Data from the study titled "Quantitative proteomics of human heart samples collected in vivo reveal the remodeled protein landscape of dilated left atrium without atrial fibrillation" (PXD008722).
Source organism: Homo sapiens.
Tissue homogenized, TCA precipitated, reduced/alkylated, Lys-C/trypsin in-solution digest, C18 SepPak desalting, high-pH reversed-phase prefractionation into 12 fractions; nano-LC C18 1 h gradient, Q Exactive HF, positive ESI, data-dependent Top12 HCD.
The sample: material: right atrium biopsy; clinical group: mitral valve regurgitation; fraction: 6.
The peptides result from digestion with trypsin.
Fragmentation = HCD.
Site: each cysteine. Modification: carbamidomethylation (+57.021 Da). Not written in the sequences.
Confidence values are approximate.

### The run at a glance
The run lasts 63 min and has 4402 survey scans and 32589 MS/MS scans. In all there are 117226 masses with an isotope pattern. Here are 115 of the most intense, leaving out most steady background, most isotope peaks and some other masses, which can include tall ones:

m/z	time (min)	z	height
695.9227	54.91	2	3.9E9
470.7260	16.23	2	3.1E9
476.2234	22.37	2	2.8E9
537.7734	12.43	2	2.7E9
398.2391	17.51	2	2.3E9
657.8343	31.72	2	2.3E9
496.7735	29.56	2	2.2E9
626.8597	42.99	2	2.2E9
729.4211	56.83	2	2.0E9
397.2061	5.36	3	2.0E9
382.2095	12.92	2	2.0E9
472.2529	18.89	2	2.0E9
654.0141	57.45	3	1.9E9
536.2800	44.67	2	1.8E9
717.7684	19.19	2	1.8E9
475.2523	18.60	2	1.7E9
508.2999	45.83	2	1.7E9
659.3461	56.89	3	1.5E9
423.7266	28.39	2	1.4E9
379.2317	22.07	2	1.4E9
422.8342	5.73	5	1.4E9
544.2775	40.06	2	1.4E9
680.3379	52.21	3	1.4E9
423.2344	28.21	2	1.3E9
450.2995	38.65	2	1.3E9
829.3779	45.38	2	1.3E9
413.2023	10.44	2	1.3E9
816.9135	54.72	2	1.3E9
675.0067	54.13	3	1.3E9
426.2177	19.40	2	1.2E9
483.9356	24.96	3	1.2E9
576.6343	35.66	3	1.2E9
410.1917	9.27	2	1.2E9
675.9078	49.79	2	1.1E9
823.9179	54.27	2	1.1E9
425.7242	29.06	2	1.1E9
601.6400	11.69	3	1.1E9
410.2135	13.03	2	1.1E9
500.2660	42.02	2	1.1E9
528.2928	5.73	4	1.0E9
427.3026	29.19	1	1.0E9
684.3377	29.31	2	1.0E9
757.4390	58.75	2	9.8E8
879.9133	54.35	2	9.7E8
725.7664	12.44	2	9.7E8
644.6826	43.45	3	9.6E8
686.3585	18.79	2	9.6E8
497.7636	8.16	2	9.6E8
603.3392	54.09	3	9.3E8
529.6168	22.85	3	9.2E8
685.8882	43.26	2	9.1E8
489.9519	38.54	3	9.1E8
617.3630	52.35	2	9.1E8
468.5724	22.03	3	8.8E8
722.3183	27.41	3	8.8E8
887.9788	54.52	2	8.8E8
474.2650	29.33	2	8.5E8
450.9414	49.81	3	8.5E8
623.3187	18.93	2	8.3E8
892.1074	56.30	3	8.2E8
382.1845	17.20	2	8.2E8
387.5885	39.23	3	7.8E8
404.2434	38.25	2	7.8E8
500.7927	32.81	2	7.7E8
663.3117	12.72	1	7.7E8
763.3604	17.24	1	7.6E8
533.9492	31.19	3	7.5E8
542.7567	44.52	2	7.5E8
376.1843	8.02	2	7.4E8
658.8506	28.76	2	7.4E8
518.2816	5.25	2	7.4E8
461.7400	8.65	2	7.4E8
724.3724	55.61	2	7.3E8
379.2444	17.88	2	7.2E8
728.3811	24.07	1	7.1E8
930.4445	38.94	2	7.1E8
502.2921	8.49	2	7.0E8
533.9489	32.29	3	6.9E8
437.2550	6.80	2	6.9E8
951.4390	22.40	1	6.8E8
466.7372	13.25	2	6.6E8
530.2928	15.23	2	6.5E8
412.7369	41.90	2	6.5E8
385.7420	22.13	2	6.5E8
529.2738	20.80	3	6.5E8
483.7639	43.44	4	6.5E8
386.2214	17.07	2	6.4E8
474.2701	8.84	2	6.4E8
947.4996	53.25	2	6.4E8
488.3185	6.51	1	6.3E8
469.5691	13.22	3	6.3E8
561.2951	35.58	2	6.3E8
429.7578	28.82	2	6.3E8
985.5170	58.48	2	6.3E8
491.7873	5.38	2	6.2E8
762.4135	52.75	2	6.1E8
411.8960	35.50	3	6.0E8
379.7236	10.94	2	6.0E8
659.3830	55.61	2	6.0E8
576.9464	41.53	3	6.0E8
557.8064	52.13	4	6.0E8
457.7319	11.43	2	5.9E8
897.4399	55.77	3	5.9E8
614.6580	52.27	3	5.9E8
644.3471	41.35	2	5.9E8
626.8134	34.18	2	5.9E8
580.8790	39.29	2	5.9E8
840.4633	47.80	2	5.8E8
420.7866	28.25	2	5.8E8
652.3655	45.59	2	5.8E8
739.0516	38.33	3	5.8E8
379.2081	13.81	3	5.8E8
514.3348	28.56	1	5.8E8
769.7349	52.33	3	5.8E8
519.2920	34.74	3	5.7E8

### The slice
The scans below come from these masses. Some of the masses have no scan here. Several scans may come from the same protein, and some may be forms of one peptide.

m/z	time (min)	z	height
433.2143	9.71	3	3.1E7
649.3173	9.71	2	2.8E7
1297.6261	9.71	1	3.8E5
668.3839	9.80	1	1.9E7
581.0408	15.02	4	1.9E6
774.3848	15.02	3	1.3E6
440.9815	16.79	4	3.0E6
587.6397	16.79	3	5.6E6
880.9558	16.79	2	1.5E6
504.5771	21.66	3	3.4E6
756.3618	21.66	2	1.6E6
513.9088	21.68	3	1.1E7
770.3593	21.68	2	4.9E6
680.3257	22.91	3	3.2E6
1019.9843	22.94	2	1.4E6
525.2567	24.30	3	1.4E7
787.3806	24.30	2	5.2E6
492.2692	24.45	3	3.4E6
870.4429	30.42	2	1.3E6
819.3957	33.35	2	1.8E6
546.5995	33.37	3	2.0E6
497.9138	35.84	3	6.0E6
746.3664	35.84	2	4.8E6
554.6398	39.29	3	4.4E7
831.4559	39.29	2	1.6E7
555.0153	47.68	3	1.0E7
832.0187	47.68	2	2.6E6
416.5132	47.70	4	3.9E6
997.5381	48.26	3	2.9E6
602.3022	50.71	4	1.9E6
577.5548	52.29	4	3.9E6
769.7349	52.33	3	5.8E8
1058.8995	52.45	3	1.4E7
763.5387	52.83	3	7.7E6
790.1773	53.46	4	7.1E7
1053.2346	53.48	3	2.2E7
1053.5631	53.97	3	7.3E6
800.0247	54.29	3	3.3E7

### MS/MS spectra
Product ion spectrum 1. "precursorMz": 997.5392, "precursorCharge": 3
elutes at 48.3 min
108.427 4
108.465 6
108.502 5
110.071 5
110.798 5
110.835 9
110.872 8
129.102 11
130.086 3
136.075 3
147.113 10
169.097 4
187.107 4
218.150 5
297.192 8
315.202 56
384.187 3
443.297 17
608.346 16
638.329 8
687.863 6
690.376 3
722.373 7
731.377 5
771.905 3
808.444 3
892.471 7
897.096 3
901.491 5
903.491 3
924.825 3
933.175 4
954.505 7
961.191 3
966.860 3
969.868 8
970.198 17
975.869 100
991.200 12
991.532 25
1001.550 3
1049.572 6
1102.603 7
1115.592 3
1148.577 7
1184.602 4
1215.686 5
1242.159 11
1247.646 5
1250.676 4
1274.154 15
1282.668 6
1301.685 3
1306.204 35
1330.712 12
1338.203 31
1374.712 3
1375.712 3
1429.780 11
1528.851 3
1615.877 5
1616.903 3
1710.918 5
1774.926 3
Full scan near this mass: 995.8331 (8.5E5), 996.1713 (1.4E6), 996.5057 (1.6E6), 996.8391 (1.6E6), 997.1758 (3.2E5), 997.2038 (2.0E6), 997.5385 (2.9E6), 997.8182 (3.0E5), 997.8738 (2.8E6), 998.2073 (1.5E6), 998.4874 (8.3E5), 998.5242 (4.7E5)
Likeliest peptide: LTGM(+15.99)AFRVPTANVSVVDLTCRLEKPAK at M+1 [high, 99%]
From: Glyceraldehyde-3-phosphate dehydrogenase (GAPDH, P04406)
Assignments: 129.102 y1-H2O; 130.086 y1-NH3; 147.113 y1; 169.097 int(PA); 187.107 int(VS); 218.150 y2; 297.192 y3-H2O; 315.202 y3; 384.187 int(PTAN); 443.297 y4; 608.346 y10^2; 638.329 b12^2; 687.863 b13^2; 722.373 b14-H2O^2; 731.377 b14^2; 771.905 b15-H2O^2; 808.444 y14^2; 892.471 b8; 975.869 precursor-CH4SO^3; 991.200 precursor-H2O^3; 991.532 precursor-NH3^3; 1001.550 y8; 1049.572 y19^2; 1102.603 y9; 1215.686 y10; 1250.676 y22^2; 1274.154 b23^2; 1330.712 y11; 1338.203 b24^2; 1374.712 b13; 1375.712 b13 iso1; 1429.780 y12; 1528.851 y13; 1615.877 y14; 1710.918 b17-CH4SO; 1774.926 b17

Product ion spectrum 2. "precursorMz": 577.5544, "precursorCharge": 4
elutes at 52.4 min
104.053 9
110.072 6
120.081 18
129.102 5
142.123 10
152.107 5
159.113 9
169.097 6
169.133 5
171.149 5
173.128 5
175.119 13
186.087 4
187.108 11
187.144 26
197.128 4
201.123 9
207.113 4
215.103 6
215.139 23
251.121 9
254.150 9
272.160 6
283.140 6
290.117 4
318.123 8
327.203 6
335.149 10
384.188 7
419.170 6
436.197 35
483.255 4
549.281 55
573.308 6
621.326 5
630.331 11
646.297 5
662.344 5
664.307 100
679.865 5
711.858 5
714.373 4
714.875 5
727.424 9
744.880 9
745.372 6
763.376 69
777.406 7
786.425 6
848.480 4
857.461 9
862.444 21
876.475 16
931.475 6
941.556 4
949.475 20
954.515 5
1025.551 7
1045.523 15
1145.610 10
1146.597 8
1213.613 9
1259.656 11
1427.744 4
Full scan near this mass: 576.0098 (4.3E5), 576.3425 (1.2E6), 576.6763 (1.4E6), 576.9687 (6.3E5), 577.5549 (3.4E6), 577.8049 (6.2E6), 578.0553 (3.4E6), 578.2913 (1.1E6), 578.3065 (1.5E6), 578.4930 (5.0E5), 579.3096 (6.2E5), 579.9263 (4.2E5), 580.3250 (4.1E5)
Likeliest peptide: LTGMAFRVPTANVSVVDLTCR [high, 99%]
From: Glyceraldehyde-3-phosphate dehydrogenase (GAPDH, P04406)
Assignments: 104.053 Imm-M; 120.081 Imm-F; 159.113 int(VS-CO); 169.097 int(VS-H2O); 175.119 y1; 186.087 int(AN); 187.108 int(VS); 187.144 a2; 197.128 b2-H2O; 215.103 int(VD); 215.139 b2; 254.150 b3-H2O; 272.160 b3; 290.117 int(TGM); 318.123 y2-NH3; 335.149 y2; 384.188 int(PTAN); 419.170 y3-NH3; 436.197 y3; 483.255 int(PTANV); 549.281 y4; 573.308 b11^2; 621.326 b12-H2O^2; 630.331 b12^2; 646.297 y5-H2O; 664.307 y5; 679.865 b13^2; 714.373 b14-H2O^2; 714.875 b14-H2O^2 iso1; 745.372 y6-H2O; 763.376 y6; 777.406 b7; 848.480 a8; 862.444 y7; 876.475 b8; 949.475 y8; 1145.610 b11; 1259.656 b12; 1427.744 b14-H2O

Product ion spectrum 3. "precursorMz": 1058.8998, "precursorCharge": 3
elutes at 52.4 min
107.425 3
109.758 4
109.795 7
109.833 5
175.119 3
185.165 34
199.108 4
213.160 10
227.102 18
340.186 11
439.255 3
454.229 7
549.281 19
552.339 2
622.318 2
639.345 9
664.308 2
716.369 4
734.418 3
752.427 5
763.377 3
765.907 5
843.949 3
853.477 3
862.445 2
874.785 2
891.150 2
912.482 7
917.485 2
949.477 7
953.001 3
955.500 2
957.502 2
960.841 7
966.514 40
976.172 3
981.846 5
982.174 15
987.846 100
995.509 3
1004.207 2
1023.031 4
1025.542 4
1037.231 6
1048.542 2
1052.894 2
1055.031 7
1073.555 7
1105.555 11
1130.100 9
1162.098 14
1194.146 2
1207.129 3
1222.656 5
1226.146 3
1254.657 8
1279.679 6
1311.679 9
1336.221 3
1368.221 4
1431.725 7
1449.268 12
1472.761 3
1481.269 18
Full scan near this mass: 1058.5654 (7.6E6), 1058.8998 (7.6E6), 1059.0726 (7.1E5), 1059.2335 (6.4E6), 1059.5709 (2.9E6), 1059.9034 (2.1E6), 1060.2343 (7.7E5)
Likeliest peptide: VIPELNGKLTGM(+15.99)AFRVPTANVSVVDLTCR at M+1 [high, 99%]
From: Glyceraldehyde-3-phosphate dehydrogenase (GAPDH, P04406)
Assignments: 175.119 y1; 185.165 a2; 213.160 b2; 340.186 int(IPE); 439.255 b4; 454.229 int(PELN); 549.281 y4; 552.339 b5; 639.345 int(PELNGK); 664.308 y5; 716.369 y13^2; 763.377 y6; 765.907 y14^2; 843.949 y15^2; 862.445 y7; 917.485 y16^2; 949.477 y8; 953.001 y17^2; 955.500 y26^3; 987.846 y27^3; 1023.031 y19-CH4SO^2; 1025.542 y28^3; 1037.231 precursor-CH4SO^3; 1048.542 y9; 1052.894 precursor-NH3^3; 1055.031 y19^2; 1073.555 y20-CH4SO^2; 1105.555 y20^2; 1130.100 y21-CH4SO^2; 1162.098 y21^2; 1194.146 y22-CH4SO^2; 1222.656 y23-CH4SO^2; 1226.146 y22^2; 1254.657 y23^2; 1279.679 y24-CH4SO^2; 1311.679 y24^2; 1336.221 y25-CH4SO^2; 1368.221 y25^2; 1431.725 y13; 1449.268 y27-CH4SO^2; 1472.761 y27-NH3^2; 1481.269 y27^2

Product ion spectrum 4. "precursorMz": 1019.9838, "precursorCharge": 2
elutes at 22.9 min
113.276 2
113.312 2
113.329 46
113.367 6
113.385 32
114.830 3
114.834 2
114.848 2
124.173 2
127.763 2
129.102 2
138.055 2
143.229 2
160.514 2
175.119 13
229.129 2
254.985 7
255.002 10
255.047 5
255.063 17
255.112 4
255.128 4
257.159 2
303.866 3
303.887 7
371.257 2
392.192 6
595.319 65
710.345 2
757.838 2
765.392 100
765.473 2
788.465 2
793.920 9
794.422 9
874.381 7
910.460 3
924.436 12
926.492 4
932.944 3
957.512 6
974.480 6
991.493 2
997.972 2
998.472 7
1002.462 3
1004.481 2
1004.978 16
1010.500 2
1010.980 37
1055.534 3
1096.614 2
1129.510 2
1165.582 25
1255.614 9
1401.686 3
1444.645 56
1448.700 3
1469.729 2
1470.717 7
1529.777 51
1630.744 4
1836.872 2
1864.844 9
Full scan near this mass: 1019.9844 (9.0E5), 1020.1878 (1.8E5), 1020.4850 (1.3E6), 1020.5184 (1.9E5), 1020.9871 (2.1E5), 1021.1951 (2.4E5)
Likeliest peptide: SSPACASGRPSATVDSVYAR [fairly high, 90%]
From: Probable oxidoreductase PXDNL (PXDNL, A1KZ92)
Assignments: 175.119 y1; 229.129 y2-NH3; 392.192 y3-NH3; 595.319 y5; 710.345 y6; 874.381 b9; 910.460 y8; 924.436 y18-NH3^2; 1010.980 precursor-H2O^2; 1129.510 b12; 1165.582 y11; 1444.645 b15; 1448.700 y14-NH3; 1630.744 b17; 1864.844 b19

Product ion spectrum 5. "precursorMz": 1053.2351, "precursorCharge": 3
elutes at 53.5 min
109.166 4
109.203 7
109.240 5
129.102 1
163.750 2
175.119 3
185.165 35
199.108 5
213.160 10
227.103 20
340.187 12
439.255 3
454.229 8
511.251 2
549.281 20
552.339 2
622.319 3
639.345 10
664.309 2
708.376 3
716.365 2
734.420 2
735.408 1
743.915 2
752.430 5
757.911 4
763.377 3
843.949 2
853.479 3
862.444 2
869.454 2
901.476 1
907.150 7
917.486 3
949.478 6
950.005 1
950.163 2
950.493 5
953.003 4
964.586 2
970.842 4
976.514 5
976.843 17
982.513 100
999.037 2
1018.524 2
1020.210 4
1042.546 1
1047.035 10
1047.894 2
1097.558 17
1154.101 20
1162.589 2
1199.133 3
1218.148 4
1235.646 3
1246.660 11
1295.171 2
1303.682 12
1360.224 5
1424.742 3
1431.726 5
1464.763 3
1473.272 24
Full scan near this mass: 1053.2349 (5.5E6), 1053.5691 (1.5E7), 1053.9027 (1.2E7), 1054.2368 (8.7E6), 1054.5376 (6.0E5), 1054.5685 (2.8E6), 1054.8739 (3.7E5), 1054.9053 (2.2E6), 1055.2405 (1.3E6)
Against scan 2, this peptide measures about 850.49 Da heavier. Recurring here: that scan's y1, y4, y5, y6, y7 and y8.
Likeliest peptide: VIPELNGKLTGMAFRVPTANVSVVDLTCR [high, 99%]
From: Glyceraldehyde-3-phosphate dehydrogenase (GAPDH, P04406)
Assignments: 175.119 y1; 185.165 a2; 199.108 int(PT); 213.160 b2; 227.103 int(PE); 340.187 int(IPE); 439.255 b4; 454.229 int(PELN); 511.251 int(PELNG); 549.281 y4; 552.339 b5; 639.345 int(PELNGK); 664.309 y5; 716.365 y13^2; 763.377 y6; 843.949 y15^2; 862.444 y7; 917.486 y16^2; 949.478 y8; 950.163 y26^3; 950.493 y26^3 iso1; 953.003 y17^2; 964.586 b9; 982.513 y27^3; 1018.524 y18^2; 1020.210 y28^3; 1047.035 y19^2; 1097.558 y20^2; 1154.101 y21^2; 1162.589 y10; 1218.148 y22^2; 1246.660 y23^2; 1295.171 y24-NH3^2; 1303.682 y24^2; 1360.224 y25^2; 1424.742 y26^2; 1431.726 y13; 1464.763 y27-NH3^2; 1473.272 y27^2

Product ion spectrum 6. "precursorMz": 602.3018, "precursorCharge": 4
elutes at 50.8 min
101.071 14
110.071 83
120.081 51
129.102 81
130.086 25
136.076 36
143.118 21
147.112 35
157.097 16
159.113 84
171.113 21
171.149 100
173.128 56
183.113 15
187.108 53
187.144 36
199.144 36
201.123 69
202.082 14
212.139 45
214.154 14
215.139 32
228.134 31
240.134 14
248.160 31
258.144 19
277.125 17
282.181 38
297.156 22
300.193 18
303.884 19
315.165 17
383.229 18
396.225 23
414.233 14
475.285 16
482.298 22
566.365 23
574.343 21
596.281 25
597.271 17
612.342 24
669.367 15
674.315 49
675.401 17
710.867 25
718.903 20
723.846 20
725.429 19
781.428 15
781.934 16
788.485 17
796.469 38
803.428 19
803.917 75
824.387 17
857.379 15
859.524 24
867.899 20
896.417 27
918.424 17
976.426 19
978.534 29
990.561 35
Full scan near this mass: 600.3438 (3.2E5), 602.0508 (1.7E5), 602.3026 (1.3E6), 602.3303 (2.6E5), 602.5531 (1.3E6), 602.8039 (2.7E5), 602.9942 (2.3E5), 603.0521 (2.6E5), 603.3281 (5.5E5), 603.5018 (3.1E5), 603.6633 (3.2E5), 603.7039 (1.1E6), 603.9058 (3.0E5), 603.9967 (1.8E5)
Likeliest peptide: not identified

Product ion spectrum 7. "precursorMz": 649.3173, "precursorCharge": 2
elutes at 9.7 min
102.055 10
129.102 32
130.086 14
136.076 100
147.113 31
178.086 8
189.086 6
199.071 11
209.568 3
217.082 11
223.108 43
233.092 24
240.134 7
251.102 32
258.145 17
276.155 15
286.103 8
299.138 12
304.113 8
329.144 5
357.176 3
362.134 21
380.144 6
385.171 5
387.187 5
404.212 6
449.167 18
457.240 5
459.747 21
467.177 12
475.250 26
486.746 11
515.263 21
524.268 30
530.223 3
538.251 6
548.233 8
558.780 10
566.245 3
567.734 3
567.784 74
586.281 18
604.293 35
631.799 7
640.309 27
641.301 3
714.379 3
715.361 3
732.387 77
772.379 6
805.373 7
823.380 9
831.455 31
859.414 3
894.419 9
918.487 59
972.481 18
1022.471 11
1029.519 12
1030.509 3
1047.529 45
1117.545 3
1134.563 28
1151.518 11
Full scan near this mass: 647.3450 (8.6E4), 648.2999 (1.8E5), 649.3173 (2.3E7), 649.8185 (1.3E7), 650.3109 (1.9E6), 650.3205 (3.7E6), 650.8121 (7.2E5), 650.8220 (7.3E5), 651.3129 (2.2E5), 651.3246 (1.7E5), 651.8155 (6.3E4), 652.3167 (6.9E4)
Likeliest peptide: YSESVKEAQEK [high, 99%]
From: Tropomyosin beta chain (TPM2, P07951)
Assignments: 102.055 Imm-E; 129.102 y1-H2O; 130.086 y1-NH3; 136.076 Imm-Y; 147.113 y1; 189.086 int(SE-CO); 199.071 int(SE-H2O); 217.082 int(SE); 223.108 a2; 233.092 b2-H2O; 251.102 b2; 258.145 y2-H2O; 276.155 y2; 286.103 int(SES-H2O); 304.113 int(SES); 329.144 int(EAQ); 362.134 b3-H2O; 380.144 b3; 387.187 y3-NH3; 404.212 y3; 449.167 b4-H2O; 457.240 y4-H2O; 459.747 y8^2; 467.177 b4; 475.250 y4; 515.263 y9-H2O^2; 524.268 y9^2; 538.251 a5; 548.233 b5-H2O; 558.780 y10-H2O^2; 566.245 b5; 567.784 y10^2; 586.281 y5-H2O; 604.293 y5; 640.309 precursor-H2O^2; 714.379 y6-H2O; 715.361 y6-NH3; 732.387 y6; 805.373 b7-H2O; 823.380 b7; 831.455 y7; 894.419 b8; 918.487 y8; 1022.471 b9; 1029.519 y9-H2O; 1030.509 y9-NH3; 1047.529 y9; 1117.545 y10-NH3; 1134.563 y10; 1151.518 b10

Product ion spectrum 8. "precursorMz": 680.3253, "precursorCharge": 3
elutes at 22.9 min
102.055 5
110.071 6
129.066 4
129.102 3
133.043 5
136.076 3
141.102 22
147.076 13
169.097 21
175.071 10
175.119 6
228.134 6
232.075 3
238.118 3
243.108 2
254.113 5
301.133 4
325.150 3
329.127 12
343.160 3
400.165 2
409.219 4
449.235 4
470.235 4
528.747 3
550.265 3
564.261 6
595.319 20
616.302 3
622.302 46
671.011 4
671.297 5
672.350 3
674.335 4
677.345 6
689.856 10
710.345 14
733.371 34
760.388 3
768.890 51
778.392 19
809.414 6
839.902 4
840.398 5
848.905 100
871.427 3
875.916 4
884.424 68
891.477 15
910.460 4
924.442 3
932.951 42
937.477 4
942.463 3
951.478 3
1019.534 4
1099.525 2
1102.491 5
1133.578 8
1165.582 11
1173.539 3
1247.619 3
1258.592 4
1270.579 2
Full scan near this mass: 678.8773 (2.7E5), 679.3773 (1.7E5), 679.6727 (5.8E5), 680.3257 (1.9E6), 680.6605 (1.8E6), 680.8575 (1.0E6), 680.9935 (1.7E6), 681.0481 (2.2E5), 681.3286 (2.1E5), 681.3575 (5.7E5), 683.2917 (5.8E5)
Same neutral mass as scan 4, at another charge and at about the same time. Recurring here: that scan's y1, y5, y6, y8 and y11.
Likeliest peptide: SSPACASGRPSATVDSVYAR [high, 99%]
From: Probable oxidoreductase PXDNL (PXDNL, A1KZ92)
Assignments: 133.043 Imm-C(cam); 136.076 Imm-Y; 141.102 int(PA-CO); 147.076 a2; 169.097 int(PA); 175.071 b2; 175.119 y1; 232.075 int(AC); 254.113 b3-H2O; 325.150 b4-H2O; 329.127 int(PAC); 343.160 b4; 400.165 int(PACA); 409.219 y3; 595.319 y5; 622.302 y18^3; 689.856 y13^2; 710.345 y6; 733.371 y14^2; 768.890 y15^2; 809.414 y7; 839.902 y16-H2O^2; 840.398 y16-NH3^2; 848.905 y16^2; 875.916 y17-NH3^2; 884.424 y17^2; 910.460 y8; 924.442 y18-NH3^2; 932.951 y18^2; 1165.582 y11

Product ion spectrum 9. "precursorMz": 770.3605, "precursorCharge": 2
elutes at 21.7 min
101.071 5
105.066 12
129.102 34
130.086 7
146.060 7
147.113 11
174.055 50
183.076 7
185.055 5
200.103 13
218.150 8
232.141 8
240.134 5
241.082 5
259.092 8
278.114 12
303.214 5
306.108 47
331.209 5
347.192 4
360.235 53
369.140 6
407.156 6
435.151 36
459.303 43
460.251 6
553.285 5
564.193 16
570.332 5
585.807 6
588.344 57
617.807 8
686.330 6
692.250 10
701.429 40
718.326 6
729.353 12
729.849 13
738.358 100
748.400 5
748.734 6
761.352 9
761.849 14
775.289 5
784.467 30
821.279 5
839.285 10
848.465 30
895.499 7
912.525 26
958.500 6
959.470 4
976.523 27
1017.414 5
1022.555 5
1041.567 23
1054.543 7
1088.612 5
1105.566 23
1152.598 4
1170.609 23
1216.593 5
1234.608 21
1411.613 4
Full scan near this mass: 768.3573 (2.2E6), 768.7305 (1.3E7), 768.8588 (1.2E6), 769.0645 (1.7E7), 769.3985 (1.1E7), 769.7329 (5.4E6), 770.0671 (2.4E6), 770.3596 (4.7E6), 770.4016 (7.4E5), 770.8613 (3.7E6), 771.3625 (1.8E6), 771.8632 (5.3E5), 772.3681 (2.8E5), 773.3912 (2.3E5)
Likeliest peptide: SW(+31.99)EEQM(+15.99)IEVGRK [fairly high, 90%]
From: Transcription factor A, mitochondrial (TFAM, Q00059)
Assignments: 101.071 Imm-Q; 129.102 y1-H2O; 130.086 y1-NH3; 147.113 y1; 241.082 int(EE-H2O); 259.092 int(EE); 278.114 a2; 303.214 y2; 306.108 b2; 360.235 y3; 407.156 a3; 435.151 b3; 459.303 y4; 553.285 y9^2; 564.193 b4; 570.332 y5-H2O; 585.807 y10-CH4SO^2; 588.344 y5; 617.807 y10^2; 692.250 b5; 701.429 y6; 718.326 y11-NH3^2; 738.358 precursor-CH4SO^2; 761.352 precursor-H2O^2; 761.849 precursor-NH3^2; 775.289 b6-CH4SO; 784.467 y7-CH4SO; 821.279 b6-H2O; 839.285 b6; 848.465 y7; 912.525 y8-CH4SO; 976.523 y8; 1017.414 b8-CH4SO; 1041.567 y9-CH4SO; 1105.566 y9; 1170.609 y10-CH4SO; 1216.593 y10-H2O; 1234.608 y10

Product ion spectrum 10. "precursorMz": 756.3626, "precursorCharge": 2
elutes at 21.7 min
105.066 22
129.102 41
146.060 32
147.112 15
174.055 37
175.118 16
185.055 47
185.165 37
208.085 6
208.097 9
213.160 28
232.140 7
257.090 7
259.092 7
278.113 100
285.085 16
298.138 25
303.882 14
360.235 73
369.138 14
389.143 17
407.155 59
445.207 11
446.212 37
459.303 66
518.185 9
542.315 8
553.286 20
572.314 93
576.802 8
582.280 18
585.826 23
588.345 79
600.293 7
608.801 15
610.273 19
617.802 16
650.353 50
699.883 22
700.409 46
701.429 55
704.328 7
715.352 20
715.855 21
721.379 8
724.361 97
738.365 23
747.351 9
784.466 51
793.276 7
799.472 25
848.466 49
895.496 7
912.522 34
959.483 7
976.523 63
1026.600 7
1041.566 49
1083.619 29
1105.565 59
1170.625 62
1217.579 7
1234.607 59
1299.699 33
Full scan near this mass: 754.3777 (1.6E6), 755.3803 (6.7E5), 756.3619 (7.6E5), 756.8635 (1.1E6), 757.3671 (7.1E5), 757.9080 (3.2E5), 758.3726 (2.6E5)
Relative to scan 9, this peptide measures about 28.00 Da lighter. Recurring here: that scan's y5, y6, y7, y8, y9, y9^2, y10 and y10^2. Moved by the same mass: that scan's b2 to 278.113, b3 to 407.155.
Likeliest peptide: SW(+3.99)EEQM(+15.99)IEVGRK [fairly high, 90%]
From: Transcription factor A, mitochondrial (TFAM, Q00059)
Assignments: 129.102 y1-H2O; 147.112 y1; 259.092 int(EE); 278.113 b2; 360.235 y3; 389.143 b3-H2O; 407.155 b3; 459.303 y4; 518.185 b4-H2O; 553.286 y9^2; 588.345 y5; 608.801 y10-H2O^2; 617.802 y10^2; 701.429 y6; 704.328 y11-NH3^2; 724.361 precursor-CH4SO^2; 747.351 precursor-H2O^2; 784.466 y7-CH4SO; 793.276 b6-H2O; 848.466 y7; 912.522 y8-CH4SO; 976.523 y8; 1041.566 y9-CH4SO; 1105.565 y9; 1217.579 y10-NH3; 1234.607 y10

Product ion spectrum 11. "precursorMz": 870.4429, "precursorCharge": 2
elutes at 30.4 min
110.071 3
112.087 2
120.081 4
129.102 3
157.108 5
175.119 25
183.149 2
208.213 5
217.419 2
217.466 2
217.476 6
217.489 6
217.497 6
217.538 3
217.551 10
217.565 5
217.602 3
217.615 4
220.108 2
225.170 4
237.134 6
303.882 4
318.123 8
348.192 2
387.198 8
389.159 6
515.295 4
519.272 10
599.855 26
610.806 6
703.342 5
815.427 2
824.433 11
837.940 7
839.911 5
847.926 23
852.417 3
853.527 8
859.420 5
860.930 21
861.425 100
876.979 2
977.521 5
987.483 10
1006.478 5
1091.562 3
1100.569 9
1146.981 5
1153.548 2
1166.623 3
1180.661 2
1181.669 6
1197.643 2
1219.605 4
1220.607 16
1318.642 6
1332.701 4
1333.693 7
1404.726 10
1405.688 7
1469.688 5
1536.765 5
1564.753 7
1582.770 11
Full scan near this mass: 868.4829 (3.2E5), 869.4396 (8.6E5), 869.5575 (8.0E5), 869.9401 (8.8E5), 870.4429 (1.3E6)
Likeliest peptide: RLSTQFTAANELACR at M+2 [very low, 30%]; RLSTQFTAAN(+0.98)ELACR at M+1 [very low, 20%]; RLSTQ(+0.98)FTAANELACR at M+1 [very low, 10%]
From: Perilipin-1 (PLIN1, O60240), if the peptide is right
Assignments, assuming the first: 112.087 Imm-R-NH3; 120.081 Imm-F; 157.108 y1-H2O; 175.119 y1; 318.123 y2-NH3; 389.159 y3-NH3; 519.272 y4; 860.930 precursor-NH3^2; 861.425 precursor-NH3^2 iso1; 987.483 y9-H2O; 1219.605 b11; 1220.607 b11 iso1; 1332.701 b12; 1333.693 b12 iso1; 1564.753 y14-NH3

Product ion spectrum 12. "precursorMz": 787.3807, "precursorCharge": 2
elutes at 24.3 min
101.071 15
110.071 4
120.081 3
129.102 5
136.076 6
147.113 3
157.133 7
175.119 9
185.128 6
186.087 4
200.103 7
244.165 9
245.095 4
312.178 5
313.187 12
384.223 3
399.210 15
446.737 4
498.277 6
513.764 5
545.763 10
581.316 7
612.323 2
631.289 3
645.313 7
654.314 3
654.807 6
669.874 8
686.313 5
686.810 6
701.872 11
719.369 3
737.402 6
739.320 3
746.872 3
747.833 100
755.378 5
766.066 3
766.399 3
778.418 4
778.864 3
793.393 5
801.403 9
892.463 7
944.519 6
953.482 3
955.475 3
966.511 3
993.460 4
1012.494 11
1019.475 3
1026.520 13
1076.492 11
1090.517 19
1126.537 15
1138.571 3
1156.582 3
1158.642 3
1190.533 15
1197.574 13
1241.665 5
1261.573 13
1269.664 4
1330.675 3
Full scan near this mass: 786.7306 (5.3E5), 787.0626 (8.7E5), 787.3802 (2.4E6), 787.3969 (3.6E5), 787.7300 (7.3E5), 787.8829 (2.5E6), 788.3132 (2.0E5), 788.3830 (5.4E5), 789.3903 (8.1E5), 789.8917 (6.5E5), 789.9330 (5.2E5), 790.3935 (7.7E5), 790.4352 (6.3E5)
Likeliest peptide: LAQANGW(+31.99)GVM(+15.99)VSHR [fairly high, 90%]
From: Alpha-enolase (ENO1, P06733)
Assignments: 101.071 Imm-Q; 110.071 Imm-H; 157.133 a2; 175.119 y1; 185.128 b2; 312.178 y2; 313.187 b3; 384.223 b4; 399.210 y3; 498.277 y4; 581.316 y5-CH4SO; 631.289 y11^2; 645.313 y5; 686.313 y12-H2O^2; 686.810 y12-NH3^2; 737.402 y7-CH4SO; 755.378 precursor-CH4SO^2; 778.864 precursor-NH3^2; 801.403 y7; 955.475 y8-CH4SO; 1012.494 y9-CH4SO; 1019.475 y8; 1076.492 b10; 1126.537 y10-CH4SO; 1190.533 y10; 1197.574 y11-CH4SO; 1261.573 y11

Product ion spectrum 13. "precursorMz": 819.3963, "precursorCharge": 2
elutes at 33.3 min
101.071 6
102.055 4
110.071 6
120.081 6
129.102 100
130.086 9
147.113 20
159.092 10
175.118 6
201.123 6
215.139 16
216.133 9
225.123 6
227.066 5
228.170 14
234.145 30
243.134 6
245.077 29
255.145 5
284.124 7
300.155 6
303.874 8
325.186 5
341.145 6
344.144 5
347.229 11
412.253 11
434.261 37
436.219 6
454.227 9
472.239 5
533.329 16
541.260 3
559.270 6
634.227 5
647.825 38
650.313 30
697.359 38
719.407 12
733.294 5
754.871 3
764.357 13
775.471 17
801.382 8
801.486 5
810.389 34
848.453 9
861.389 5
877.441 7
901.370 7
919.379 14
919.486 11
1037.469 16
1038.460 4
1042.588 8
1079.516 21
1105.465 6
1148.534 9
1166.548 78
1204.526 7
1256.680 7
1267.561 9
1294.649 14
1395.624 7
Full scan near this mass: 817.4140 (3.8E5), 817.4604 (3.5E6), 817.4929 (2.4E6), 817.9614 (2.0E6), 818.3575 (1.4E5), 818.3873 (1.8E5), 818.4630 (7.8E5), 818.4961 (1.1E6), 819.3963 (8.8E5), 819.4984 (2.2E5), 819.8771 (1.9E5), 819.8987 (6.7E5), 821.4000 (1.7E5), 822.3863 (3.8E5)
Likeliest peptide: EDVKSCAEWVSLSK [high, 99%]
From: ATP synthase peripheral stalk subunit d, mitochondrial (ATP5PD, O75947)
Assignments: 102.055 a1; 129.102 y1-H2O; 130.086 y1-NH3; 147.113 y1; 159.092 Imm-W; 201.123 int(SL); 216.133 y2-H2O; 227.066 b2-H2O; 228.170 int(VK); 234.145 y2; 245.077 b2; 344.144 b3; 347.229 y3; 434.261 y4; 454.227 b4-H2O; 472.239 b4; 533.329 y5; 541.260 b5-H2O; 559.270 b5; 647.825 y11^2; 697.359 y12^2; 719.407 y6; 754.871 y13^2; 810.389 precursor-H2O^2; 848.453 y7; 901.370 b8-H2O; 919.379 b8; 919.486 y8; 1079.516 y9; 1105.465 b9; 1148.534 y10-H2O; 1166.548 y10; 1204.526 b10; 1294.649 y11
Probably mixed in: ELGATECINPQDYK, charge 2, m/z 819.38; its peaks: 243.134 b2; 300.155 b3; 650.313 y5; 764.357 y6; 877.441 y7; 1037.469 y8; 1267.561 y10; 1395.624 y12

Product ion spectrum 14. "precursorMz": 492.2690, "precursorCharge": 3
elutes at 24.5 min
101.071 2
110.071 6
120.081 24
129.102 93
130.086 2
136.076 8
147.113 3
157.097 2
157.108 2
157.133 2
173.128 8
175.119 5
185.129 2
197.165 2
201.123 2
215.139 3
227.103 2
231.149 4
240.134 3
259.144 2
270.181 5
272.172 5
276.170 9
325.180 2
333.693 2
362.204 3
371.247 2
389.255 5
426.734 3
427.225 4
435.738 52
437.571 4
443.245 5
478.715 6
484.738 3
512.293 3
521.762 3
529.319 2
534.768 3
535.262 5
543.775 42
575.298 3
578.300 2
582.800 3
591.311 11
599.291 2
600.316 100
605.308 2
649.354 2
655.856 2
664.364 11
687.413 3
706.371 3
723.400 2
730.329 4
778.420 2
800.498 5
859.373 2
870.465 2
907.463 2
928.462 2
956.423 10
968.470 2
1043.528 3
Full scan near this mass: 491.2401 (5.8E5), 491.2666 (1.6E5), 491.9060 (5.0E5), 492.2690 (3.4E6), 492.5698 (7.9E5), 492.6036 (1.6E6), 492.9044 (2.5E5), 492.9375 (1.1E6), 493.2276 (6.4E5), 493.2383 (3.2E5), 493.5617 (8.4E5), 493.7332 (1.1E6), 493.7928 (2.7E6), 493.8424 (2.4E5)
Likeliest peptide: FKLTDFGHTRPR [high, 99%]
From: Serine/threonine-protein kinase SBK2 (SBK2, P0C263)
Assignments: 110.071 Imm-H; 120.081 Imm-F; 157.108 y1-H2O; 175.119 y1; 215.139 int(LT); 259.144 b2-NH3; 272.172 y2; 276.170 b2; 325.180 y5-NH3^2; 333.693 y5^2; 362.204 y6^2; 371.247 b3-H2O; 389.255 b3; 426.734 y7-H2O^2; 427.225 y7-NH3^2; 435.738 y7^2; 443.245 y11^3; 484.738 y8-NH3^2; 512.293 y4-NH3; 529.319 y4; 534.768 y9-H2O^2; 535.262 y9-NH3^2; 543.775 y9^2; 591.311 y10-H2O^2; 600.316 y10^2; 649.354 y5-NH3; 655.856 y11-NH3^2; 664.364 y11^2; 706.371 y6-NH3; 723.400 y6; 870.465 y7; 928.462 b8-H2O; 968.470 y8-NH3

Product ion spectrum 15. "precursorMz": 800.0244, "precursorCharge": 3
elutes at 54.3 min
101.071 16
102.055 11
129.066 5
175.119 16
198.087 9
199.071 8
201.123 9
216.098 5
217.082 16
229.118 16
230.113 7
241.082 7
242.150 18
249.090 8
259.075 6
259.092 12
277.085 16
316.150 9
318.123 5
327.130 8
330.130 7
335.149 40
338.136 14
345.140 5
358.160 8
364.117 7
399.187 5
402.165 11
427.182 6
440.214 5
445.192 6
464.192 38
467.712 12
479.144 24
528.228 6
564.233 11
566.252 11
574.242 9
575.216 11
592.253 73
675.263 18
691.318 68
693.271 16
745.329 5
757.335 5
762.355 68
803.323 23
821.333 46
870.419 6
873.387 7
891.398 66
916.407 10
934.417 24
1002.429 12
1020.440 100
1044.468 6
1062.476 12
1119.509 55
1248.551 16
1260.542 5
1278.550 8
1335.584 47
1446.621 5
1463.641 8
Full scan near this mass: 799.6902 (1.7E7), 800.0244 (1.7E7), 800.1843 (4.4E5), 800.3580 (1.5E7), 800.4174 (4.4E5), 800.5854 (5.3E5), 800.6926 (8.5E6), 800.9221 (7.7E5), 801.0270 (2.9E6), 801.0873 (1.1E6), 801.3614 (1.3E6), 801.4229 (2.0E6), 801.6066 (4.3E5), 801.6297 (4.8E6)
Likeliest peptide: unknown

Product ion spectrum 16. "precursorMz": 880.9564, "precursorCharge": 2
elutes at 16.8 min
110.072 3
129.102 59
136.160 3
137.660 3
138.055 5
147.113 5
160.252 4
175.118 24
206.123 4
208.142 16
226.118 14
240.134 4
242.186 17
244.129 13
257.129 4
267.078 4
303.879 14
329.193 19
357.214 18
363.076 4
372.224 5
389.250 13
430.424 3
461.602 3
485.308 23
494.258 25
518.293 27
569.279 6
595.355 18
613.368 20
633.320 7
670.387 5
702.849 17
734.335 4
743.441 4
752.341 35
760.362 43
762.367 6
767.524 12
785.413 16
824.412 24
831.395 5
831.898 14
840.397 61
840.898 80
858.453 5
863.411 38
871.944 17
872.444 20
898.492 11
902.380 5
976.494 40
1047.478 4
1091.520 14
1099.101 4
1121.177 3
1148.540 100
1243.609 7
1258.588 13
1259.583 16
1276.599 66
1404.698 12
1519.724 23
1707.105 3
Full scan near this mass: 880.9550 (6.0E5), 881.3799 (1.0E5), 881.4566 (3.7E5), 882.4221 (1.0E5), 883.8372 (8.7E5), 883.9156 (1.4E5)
Likeliest peptide: IKDKQGDITEDETIR [high, 99%]
From: Vacuolar protein-sorting-associated protein 36 (VPS36, Q86VN1)
Assignments: 175.118 y1; 242.186 b2; 244.129 int(KD); 357.214 b3; 372.224 y3-NH3; 389.250 y3; 485.308 b4; 518.293 y4; 595.355 b5-H2O; 613.368 b5; 633.320 y5; 670.387 b6; 702.849 y12^2; 760.362 y13^2; 762.367 y6; 785.413 b7; 824.412 y14^2; 863.411 y7; 871.944 precursor-H2O^2; 872.444 precursor-NH3^2; 898.492 b8; 976.494 y8; 1091.520 y9; 1148.540 y10; 1243.609 b11; 1258.588 y11-H2O; 1259.583 y11-NH3; 1276.599 y11; 1404.698 y12; 1519.724 y13

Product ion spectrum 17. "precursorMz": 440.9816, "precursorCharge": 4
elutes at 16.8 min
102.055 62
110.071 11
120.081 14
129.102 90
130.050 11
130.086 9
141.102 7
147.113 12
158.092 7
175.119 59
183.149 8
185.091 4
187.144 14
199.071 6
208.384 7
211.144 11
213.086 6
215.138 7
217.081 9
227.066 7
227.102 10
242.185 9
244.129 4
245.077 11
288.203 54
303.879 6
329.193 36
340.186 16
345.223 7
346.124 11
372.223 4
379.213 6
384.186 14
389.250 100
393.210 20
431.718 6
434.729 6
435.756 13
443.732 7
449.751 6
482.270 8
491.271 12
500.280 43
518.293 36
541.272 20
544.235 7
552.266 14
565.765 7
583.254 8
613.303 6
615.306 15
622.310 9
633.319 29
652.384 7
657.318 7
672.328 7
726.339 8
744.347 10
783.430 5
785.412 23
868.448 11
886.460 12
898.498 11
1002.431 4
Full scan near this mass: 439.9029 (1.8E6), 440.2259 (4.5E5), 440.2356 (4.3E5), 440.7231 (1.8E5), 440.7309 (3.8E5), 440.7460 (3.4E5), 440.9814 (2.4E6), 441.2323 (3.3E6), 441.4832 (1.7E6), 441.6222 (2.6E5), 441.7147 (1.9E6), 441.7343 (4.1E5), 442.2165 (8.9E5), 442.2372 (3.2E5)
Same neutral mass as scan 16, at another charge and at about the same time. The peaks in common include scan 16's b2, b7, b8, y1, y3, y4 and y5.
Likeliest peptide: IKDKQGDITEDETIR [high, 98%]
From: Vacuolar protein-sorting-associated protein 36 (VPS36, Q86VN1)
Assignments: 102.055 Imm-E; 158.092 y1-NH3; 175.119 y1; 187.144 int(IT-CO); 215.138 int(IT); 217.081 int(ED-CO); 227.066 int(ED-H2O); 242.185 b2; 244.129 int(KD); 245.077 int(ED); 288.203 y2; 340.186 b3-NH3; 346.124 int(TED); 372.223 y3-NH3; 389.250 y3; 393.210 b7^2; 449.751 b8^2; 491.271 b9-H2O^2; 500.280 b9^2; 518.293 y4; 565.765 y10-H2O^2; 613.303 b11-H2O^2; 615.306 y5-H2O; 622.310 b11^2; 633.319 y5; 744.347 y6-H2O; 785.412 b7; 898.498 b8

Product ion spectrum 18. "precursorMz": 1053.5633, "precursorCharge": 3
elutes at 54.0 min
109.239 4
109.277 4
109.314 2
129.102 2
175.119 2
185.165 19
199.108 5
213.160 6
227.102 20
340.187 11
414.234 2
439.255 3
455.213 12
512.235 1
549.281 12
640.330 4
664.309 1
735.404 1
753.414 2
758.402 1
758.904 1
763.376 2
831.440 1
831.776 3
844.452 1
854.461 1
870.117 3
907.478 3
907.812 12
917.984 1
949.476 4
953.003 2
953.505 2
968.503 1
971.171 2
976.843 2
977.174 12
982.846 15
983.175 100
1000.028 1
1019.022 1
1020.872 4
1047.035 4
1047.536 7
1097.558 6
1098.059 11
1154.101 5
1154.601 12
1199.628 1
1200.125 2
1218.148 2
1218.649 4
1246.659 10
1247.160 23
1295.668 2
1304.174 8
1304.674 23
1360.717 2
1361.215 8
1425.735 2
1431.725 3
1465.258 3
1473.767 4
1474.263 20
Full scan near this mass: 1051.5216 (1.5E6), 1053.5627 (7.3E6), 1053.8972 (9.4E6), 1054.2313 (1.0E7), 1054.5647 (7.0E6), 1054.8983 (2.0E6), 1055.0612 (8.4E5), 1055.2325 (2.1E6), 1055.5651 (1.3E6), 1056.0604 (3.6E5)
Against scan 5, the neutral mass is about 0.98 Da heavier. Recurring here: scan 5's y8, y13, y17^2, y19^2, y20^2, y21^2, y22^2 and y23^2. Shifted by that mass, divided by the ion's charge: scan 5's y24^2 to 1304.174, y25^2 to 1360.717, y27^2 to 1473.767, y27^3 to 982.846.
Likeliest peptide: VIPELN(+0.98)GKLTGMAFRVPTANVSVVDLTCR [medium, 80%]; VIPELNGKLTGMAFRVPTAN(+0.98)VSVVDLTCR [very low, 10%]
From: Glyceraldehyde-3-phosphate dehydrogenase (GAPDH, P04406)
Assignments, assuming the first: 175.119 y1; 185.165 a2; 213.160 b2; 340.187 int(IPE); 414.234 int(LN(+0.98)GK); 439.255 b4; 455.213 int(PELN(+0.98)); 512.235 int(PELN(+0.98)G); 549.281 y4; 640.330 int(PELN(+0.98)GK); 664.309 y5; 763.376 y6; 949.476 y8; 953.003 y17^2; 953.505 y17^2 iso1; 982.846 y27^3; 1047.035 y19^2; 1047.536 y19^2 iso1; 1097.558 y20^2; 1098.059 y20^2 iso1; 1154.101 y21^2; 1154.601 y21^2 iso1; 1218.148 y22^2; 1218.649 y22^2 iso1; 1246.659 y23^2; 1247.160 y23^2 iso1; 1295.668 y24-NH3^2; 1304.174 y24^2; 1304.674 y24^2 iso1; 1360.717 y25^2; 1431.725 y13; 1465.258 y27-NH3^2; 1473.767 y27^2

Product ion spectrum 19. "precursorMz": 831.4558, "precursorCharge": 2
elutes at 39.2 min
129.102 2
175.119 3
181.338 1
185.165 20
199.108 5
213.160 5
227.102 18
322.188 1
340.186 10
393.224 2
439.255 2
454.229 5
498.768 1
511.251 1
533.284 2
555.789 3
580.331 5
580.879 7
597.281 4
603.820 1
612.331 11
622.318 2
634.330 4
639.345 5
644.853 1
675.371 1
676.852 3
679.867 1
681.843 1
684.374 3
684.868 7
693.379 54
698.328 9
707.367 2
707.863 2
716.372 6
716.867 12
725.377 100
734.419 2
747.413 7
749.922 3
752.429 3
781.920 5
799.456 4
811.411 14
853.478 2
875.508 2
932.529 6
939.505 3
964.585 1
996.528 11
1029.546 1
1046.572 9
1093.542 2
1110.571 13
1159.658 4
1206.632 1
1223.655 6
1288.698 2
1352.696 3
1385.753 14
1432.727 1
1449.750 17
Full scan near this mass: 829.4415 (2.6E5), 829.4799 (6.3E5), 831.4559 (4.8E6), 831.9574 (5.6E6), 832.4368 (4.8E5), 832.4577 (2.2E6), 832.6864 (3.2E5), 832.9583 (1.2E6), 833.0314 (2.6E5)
Against scan 5, this peptide measures about 1495.79 Da lighter. Shared peaks include that scan's b2, b4, b9 and y1. Shifted by that mass, divided by the ion's charge: scan 5's y23^2 to 498.768 (y9^2 here), y24^2 to 555.789 (y10^2 here), y25^2 to 612.331 (y11^2 here), y26^2 to 676.852 (y12^2 here), y27^2 to 725.377 (y13^2 here).
Likeliest peptide: VIPELNGKLTGM(+15.99)AFR [high, 99%]
From: Glyceraldehyde-3-phosphate dehydrogenase (GAPDH, P04406)
Assignments: 175.119 y1; 185.165 a2; 199.108 int(PE-CO); 213.160 b2; 227.102 int(PE); 322.188 y2; 340.186 int(IPE); 393.224 y3; 439.255 b4; 454.229 int(PELN); 498.768 y9^2; 511.251 int(PELNG); 533.284 y5-CH4SO; 555.789 y10^2; 580.331 y11-CH4SO^2; 597.281 y5; 603.820 y11-NH3^2; 612.331 y11^2; 634.330 y6-CH4SO; 639.345 int(PELNGK); 644.853 y12-CH4SO^2; 676.852 y12^2; 693.379 y13-CH4SO^2; 698.328 y6; 716.372 y13-H2O^2; 716.867 y13-NH3^2; 725.377 y13^2; 747.413 y7-CH4SO; 749.922 y14-CH4SO^2; 781.920 y14^2; 799.456 precursor-CH4SO^2; 811.411 y7; 875.508 y8-CH4SO; 932.529 y9-CH4SO; 939.505 y8; 964.585 b9; 996.528 y9; 1046.572 y10-CH4SO; 1093.542 y10-NH3; 1110.571 y10; 1159.658 y11-CH4SO; 1206.632 y11-NH3; 1223.655 y11; 1288.698 y12-CH4SO; 1352.696 y12; 1385.753 y13-CH4SO; 1432.727 y13-NH3; 1449.750 y13

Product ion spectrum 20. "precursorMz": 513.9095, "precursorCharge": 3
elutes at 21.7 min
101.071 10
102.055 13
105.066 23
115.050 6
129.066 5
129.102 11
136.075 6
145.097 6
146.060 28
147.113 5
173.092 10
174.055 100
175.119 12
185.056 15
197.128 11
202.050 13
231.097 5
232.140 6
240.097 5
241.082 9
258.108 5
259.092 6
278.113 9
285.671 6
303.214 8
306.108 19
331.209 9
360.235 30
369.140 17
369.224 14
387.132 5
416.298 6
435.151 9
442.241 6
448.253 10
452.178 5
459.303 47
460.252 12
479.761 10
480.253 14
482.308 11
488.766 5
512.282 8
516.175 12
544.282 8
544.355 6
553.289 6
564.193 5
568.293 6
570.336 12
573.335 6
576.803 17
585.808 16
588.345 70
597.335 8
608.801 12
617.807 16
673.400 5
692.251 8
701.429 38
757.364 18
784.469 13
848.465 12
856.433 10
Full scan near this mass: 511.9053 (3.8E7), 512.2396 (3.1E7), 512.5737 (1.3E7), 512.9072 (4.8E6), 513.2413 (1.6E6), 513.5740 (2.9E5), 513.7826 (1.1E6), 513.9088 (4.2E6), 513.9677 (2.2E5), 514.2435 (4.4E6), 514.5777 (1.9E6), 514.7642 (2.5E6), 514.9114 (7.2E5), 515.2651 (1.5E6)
Same neutral mass as scan 9, at another charge and at about the same time. Recurring here: scan 9's y2, y3, y4, y5, y6, y7, y9^2 and y10^2.
Likeliest peptide: SW(+31.99)EEQM(+15.99)IEVGRK [fairly high, 90%]
From: Transcription factor A, mitochondrial (TFAM, Q00059)
Assignments: 101.071 Imm-Q; 102.055 Imm-E; 129.102 y1-H2O; 147.113 y1; 278.113 a2; 285.671 y5-H2O^2; 303.214 y2; 306.108 b2; 360.235 y3; 435.151 b3; 442.241 int(EVGR); 459.303 y4; 479.761 y8-H2O^2; 480.253 y8-NH3^2; 488.766 y8^2; 544.282 y9-H2O^2; 553.289 y9^2; 564.193 b4; 570.336 y5-H2O; 585.808 y10-CH4SO^2; 588.345 y5; 608.801 y10-H2O^2; 617.807 y10^2; 692.251 b5; 701.429 y6; 784.469 y7-CH4SO; 848.465 y7

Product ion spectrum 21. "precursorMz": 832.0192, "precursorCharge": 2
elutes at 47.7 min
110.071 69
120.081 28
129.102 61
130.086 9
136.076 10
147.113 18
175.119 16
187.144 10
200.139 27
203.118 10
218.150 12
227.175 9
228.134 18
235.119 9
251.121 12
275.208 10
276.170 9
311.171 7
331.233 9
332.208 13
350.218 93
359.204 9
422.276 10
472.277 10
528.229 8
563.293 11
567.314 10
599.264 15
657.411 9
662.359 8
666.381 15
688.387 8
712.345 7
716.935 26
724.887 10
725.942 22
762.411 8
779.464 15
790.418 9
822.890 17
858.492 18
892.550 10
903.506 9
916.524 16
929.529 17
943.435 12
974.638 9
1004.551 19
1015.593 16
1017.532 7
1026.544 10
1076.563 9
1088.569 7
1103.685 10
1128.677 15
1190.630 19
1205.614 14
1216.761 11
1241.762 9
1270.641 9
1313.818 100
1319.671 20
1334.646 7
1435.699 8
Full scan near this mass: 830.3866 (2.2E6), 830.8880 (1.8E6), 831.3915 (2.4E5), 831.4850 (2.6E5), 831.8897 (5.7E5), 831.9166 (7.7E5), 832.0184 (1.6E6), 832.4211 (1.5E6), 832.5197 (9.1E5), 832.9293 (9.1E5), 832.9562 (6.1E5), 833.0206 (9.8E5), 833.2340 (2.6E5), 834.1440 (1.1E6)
Likeliest peptide: VLHPLEGAVVIIFKK [high, 99%]
From: CD166 antigen (ALCAM, Q13740)
Assignments: 110.071 Imm-H; 120.081 Imm-F; 129.102 y1-H2O; 130.086 y1-NH3; 147.113 y1; 227.175 int(II); 228.134 int(GAV); 235.119 int(HP); 275.208 y2; 276.170 int(FK); 332.208 b3-H2O; 350.218 b3; 422.276 y3; 567.314 int(PLEGAV); 657.411 y12^2; 716.935 y13-H2O^2; 725.942 y13^2; 916.524 b9; 974.638 y9; 1015.593 b10; 1103.685 y10; 1128.677 b11; 1216.761 y11; 1241.762 b12; 1313.818 y12

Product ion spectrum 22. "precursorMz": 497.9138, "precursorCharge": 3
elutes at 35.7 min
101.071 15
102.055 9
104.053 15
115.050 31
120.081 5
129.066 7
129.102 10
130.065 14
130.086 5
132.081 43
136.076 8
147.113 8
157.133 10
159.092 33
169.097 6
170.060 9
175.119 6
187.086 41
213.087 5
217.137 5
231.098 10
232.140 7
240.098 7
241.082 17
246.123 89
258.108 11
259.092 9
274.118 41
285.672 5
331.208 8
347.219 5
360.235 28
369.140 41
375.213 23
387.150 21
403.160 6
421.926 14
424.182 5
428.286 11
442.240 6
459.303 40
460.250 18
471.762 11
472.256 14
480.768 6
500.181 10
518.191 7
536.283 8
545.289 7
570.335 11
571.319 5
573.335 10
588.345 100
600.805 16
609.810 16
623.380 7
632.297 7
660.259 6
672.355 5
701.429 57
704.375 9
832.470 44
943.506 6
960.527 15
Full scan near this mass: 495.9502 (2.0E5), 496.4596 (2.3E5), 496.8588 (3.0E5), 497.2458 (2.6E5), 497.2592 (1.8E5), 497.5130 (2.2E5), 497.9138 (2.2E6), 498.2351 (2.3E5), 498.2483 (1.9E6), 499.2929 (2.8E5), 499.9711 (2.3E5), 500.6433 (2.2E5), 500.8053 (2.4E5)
Compared with scan 10, this peptide measures about 19.99 Da lighter. Recurring here: that scan's y1, y3, y4, y5 and y6.
Likeliest peptide: SWEEQMIEVGRK [high, 99%]
From: Transcription factor A, mitochondrial (TFAM, Q00059)
Assignments: 101.071 Imm-Q; 102.055 Imm-E; 104.053 Imm-M; 129.102 y1-H2O; 130.086 y1-NH3; 147.113 y1; 159.092 Imm-W; 231.098 int(EE-CO); 240.098 int(EQ-H2O); 241.082 int(EE-H2O); 246.123 a2; 258.108 int(EQ); 259.092 int(EE); 274.118 b2; 285.672 y5-H2O^2; 360.235 y3; 369.140 int(EEQ-H2O); 387.150 int(EEQ); 403.160 b3; 442.240 int(EVGR); 459.303 y4; 471.762 y8-H2O^2; 472.256 y8-NH3^2; 480.768 y8^2; 518.191 int(EEQM); 536.283 y9-H2O^2; 545.289 y9^2; 570.335 y5-H2O; 571.319 y5-NH3; 588.345 y5; 600.805 y10-H2O^2; 609.810 y10^2; 660.259 b5; 701.429 y6; 832.470 y7; 943.506 y8-NH3; 960.527 y8
Probably mixed in: RAFPCWDEPAIK, charge 3, m/z 497.25; its peaks: 375.213 b3; 428.286 y4; 632.297 b5; 672.355 y6

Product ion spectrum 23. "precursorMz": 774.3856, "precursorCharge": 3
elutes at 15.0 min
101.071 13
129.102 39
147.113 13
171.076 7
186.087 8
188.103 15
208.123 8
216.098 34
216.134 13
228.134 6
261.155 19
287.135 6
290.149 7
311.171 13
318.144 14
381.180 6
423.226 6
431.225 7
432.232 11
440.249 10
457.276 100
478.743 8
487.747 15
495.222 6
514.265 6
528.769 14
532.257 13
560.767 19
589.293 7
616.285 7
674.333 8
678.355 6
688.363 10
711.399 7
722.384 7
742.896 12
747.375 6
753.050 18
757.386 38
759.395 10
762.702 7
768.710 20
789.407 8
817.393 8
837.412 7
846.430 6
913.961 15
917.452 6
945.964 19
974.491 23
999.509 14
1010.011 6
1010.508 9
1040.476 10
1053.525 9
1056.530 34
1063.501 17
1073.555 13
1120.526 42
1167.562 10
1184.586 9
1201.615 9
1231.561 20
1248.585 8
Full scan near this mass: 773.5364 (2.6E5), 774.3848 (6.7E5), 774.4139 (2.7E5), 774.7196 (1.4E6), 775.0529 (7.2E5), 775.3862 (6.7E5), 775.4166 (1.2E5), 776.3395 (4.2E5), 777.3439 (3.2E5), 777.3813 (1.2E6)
Likeliest peptide: NTSKGTVTGQVQGPEDKVNSM(+15.99)K [high, 99%]
From: Acylphosphatase-2 (ACYP2, P14621)
Assignments: 101.071 Imm-Q; 129.102 y1-H2O; 147.113 y1; 186.087 int(GQ); 188.103 a2; 216.098 b2; 216.134 int(SK); 228.134 int(QV); 287.135 int(TGQ); 381.180 y3; 431.225 b4; 478.743 b10-H2O^2; 487.747 b10^2; 495.222 y4; 528.769 b11-NH3^2; 532.257 y9^2; 560.767 y10^2; 589.293 b6; 616.285 y11-NH3^2; 674.333 y12^2; 688.363 b7; 722.384 y6; 753.050 precursor-CH4SO^3; 768.710 precursor-NH3^3; 789.407 b8; 817.393 y15^2; 837.412 y7; 846.430 b9; 913.961 b18^2; 917.452 y17^2; 945.964 y18^2; 974.491 b10; 999.509 y9-CH4SO; 1010.011 y19^2; 1010.508 y19^2 iso1; 1053.525 y20^2; 1056.530 b11-NH3; 1063.501 y9; 1073.555 b11; 1120.526 y10; 1184.586 b12-NH3; 1201.615 b12; 1231.561 y11-NH3; 1248.585 y11

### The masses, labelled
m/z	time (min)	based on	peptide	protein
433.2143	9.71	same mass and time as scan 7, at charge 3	YSESVKEAQEK	TPM2
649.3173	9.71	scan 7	YSESVKEAQEK	TPM2
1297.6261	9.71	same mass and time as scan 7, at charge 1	YSESVKEAQEK	TPM2
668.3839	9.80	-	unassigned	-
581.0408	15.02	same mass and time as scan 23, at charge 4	NTSKGTVTGQVQGPEDKVNSM(+15.99)K	ACYP2
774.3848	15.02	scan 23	NTSKGTVTGQVQGPEDKVNSM(+15.99)K	ACYP2
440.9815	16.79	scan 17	IKDKQGDITEDETIR	VPS36
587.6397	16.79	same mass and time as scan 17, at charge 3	IKDKQGDITEDETIR	VPS36
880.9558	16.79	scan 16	IKDKQGDITEDETIR	VPS36
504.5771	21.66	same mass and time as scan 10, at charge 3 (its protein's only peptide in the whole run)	SW(+3.99)EEQM(+15.99)IEVGRK	TFAM (rests on one peptide)
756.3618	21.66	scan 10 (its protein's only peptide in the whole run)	SW(+3.99)EEQM(+15.99)IEVGRK	TFAM (rests on one peptide)
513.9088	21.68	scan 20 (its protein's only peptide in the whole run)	SW(+31.99)EEQM(+15.99)IEVGRK	TFAM (rests on one peptide)
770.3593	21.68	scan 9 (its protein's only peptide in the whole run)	SW(+31.99)EEQM(+15.99)IEVGRK	TFAM (rests on one peptide)
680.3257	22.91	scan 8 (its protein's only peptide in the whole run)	SSPACASGRPSATVDSVYAR	PXDNL (rests on one peptide)
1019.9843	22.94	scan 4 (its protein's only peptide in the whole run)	SSPACASGRPSATVDSVYAR	PXDNL (rests on one peptide)
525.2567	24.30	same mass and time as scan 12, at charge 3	LAQANGW(+31.99)GVM(+15.99)VSHR	ENO1
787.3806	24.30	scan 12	LAQANGW(+31.99)GVM(+15.99)VSHR	ENO1
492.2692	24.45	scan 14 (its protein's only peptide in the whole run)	FKLTDFGHTRPR	SBK2 (rests on one peptide)
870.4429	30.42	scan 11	RLSTQFTAANELACR at M+2 (only a guess)	PLIN1, if the peptide is right
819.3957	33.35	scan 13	EDVKSCAEWVSLSK	ATP5PD
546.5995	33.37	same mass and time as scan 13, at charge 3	EDVKSCAEWVSLSK	ATP5PD
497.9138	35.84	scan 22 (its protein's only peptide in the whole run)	SWEEQMIEVGRK	TFAM (rests on one peptide)
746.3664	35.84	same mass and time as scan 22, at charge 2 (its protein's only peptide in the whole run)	SWEEQMIEVGRK	TFAM (rests on one peptide)
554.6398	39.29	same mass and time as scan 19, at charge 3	VIPELNGKLTGM(+15.99)AFR	GAPDH
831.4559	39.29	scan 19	VIPELNGKLTGM(+15.99)AFR	GAPDH
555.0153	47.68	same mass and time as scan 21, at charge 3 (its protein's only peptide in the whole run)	VLHPLEGAVVIIFKK	ALCAM (rests on one peptide)
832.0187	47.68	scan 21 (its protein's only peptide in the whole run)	VLHPLEGAVVIIFKK	ALCAM (rests on one peptide)
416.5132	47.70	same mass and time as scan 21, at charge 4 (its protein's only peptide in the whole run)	VLHPLEGAVVIIFKK	ALCAM (rests on one peptide)
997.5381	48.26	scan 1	LTGM(+15.99)AFRVPTANVSVVDLTCRLEKPAK at M+1	GAPDH
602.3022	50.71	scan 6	unassigned	-
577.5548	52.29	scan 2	LTGMAFRVPTANVSVVDLTCR	GAPDH
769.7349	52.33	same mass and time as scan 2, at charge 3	LTGMAFRVPTANVSVVDLTCR	GAPDH
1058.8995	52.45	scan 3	VIPELNGKLTGM(+15.99)AFRVPTANVSVVDLTCR at M+1	GAPDH
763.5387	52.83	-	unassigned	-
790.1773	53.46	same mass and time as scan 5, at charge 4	VIPELNGKLTGMAFRVPTANVSVVDLTCR	GAPDH
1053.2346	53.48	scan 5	VIPELNGKLTGMAFRVPTANVSVVDLTCR	GAPDH
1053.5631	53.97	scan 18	VIPELN(+0.98)GKLTGMAFRVPTANVSVVDLTCR (site uncertain)	GAPDH
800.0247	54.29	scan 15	unassigned	-

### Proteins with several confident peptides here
- Scans 1, 2, 3, 5, 18 and 19: 4 peptides of Glyceraldehyde-3-phosphate dehydrogenase (GAPDH, P04406). These scans cover residues 220-254 of its 335 residues.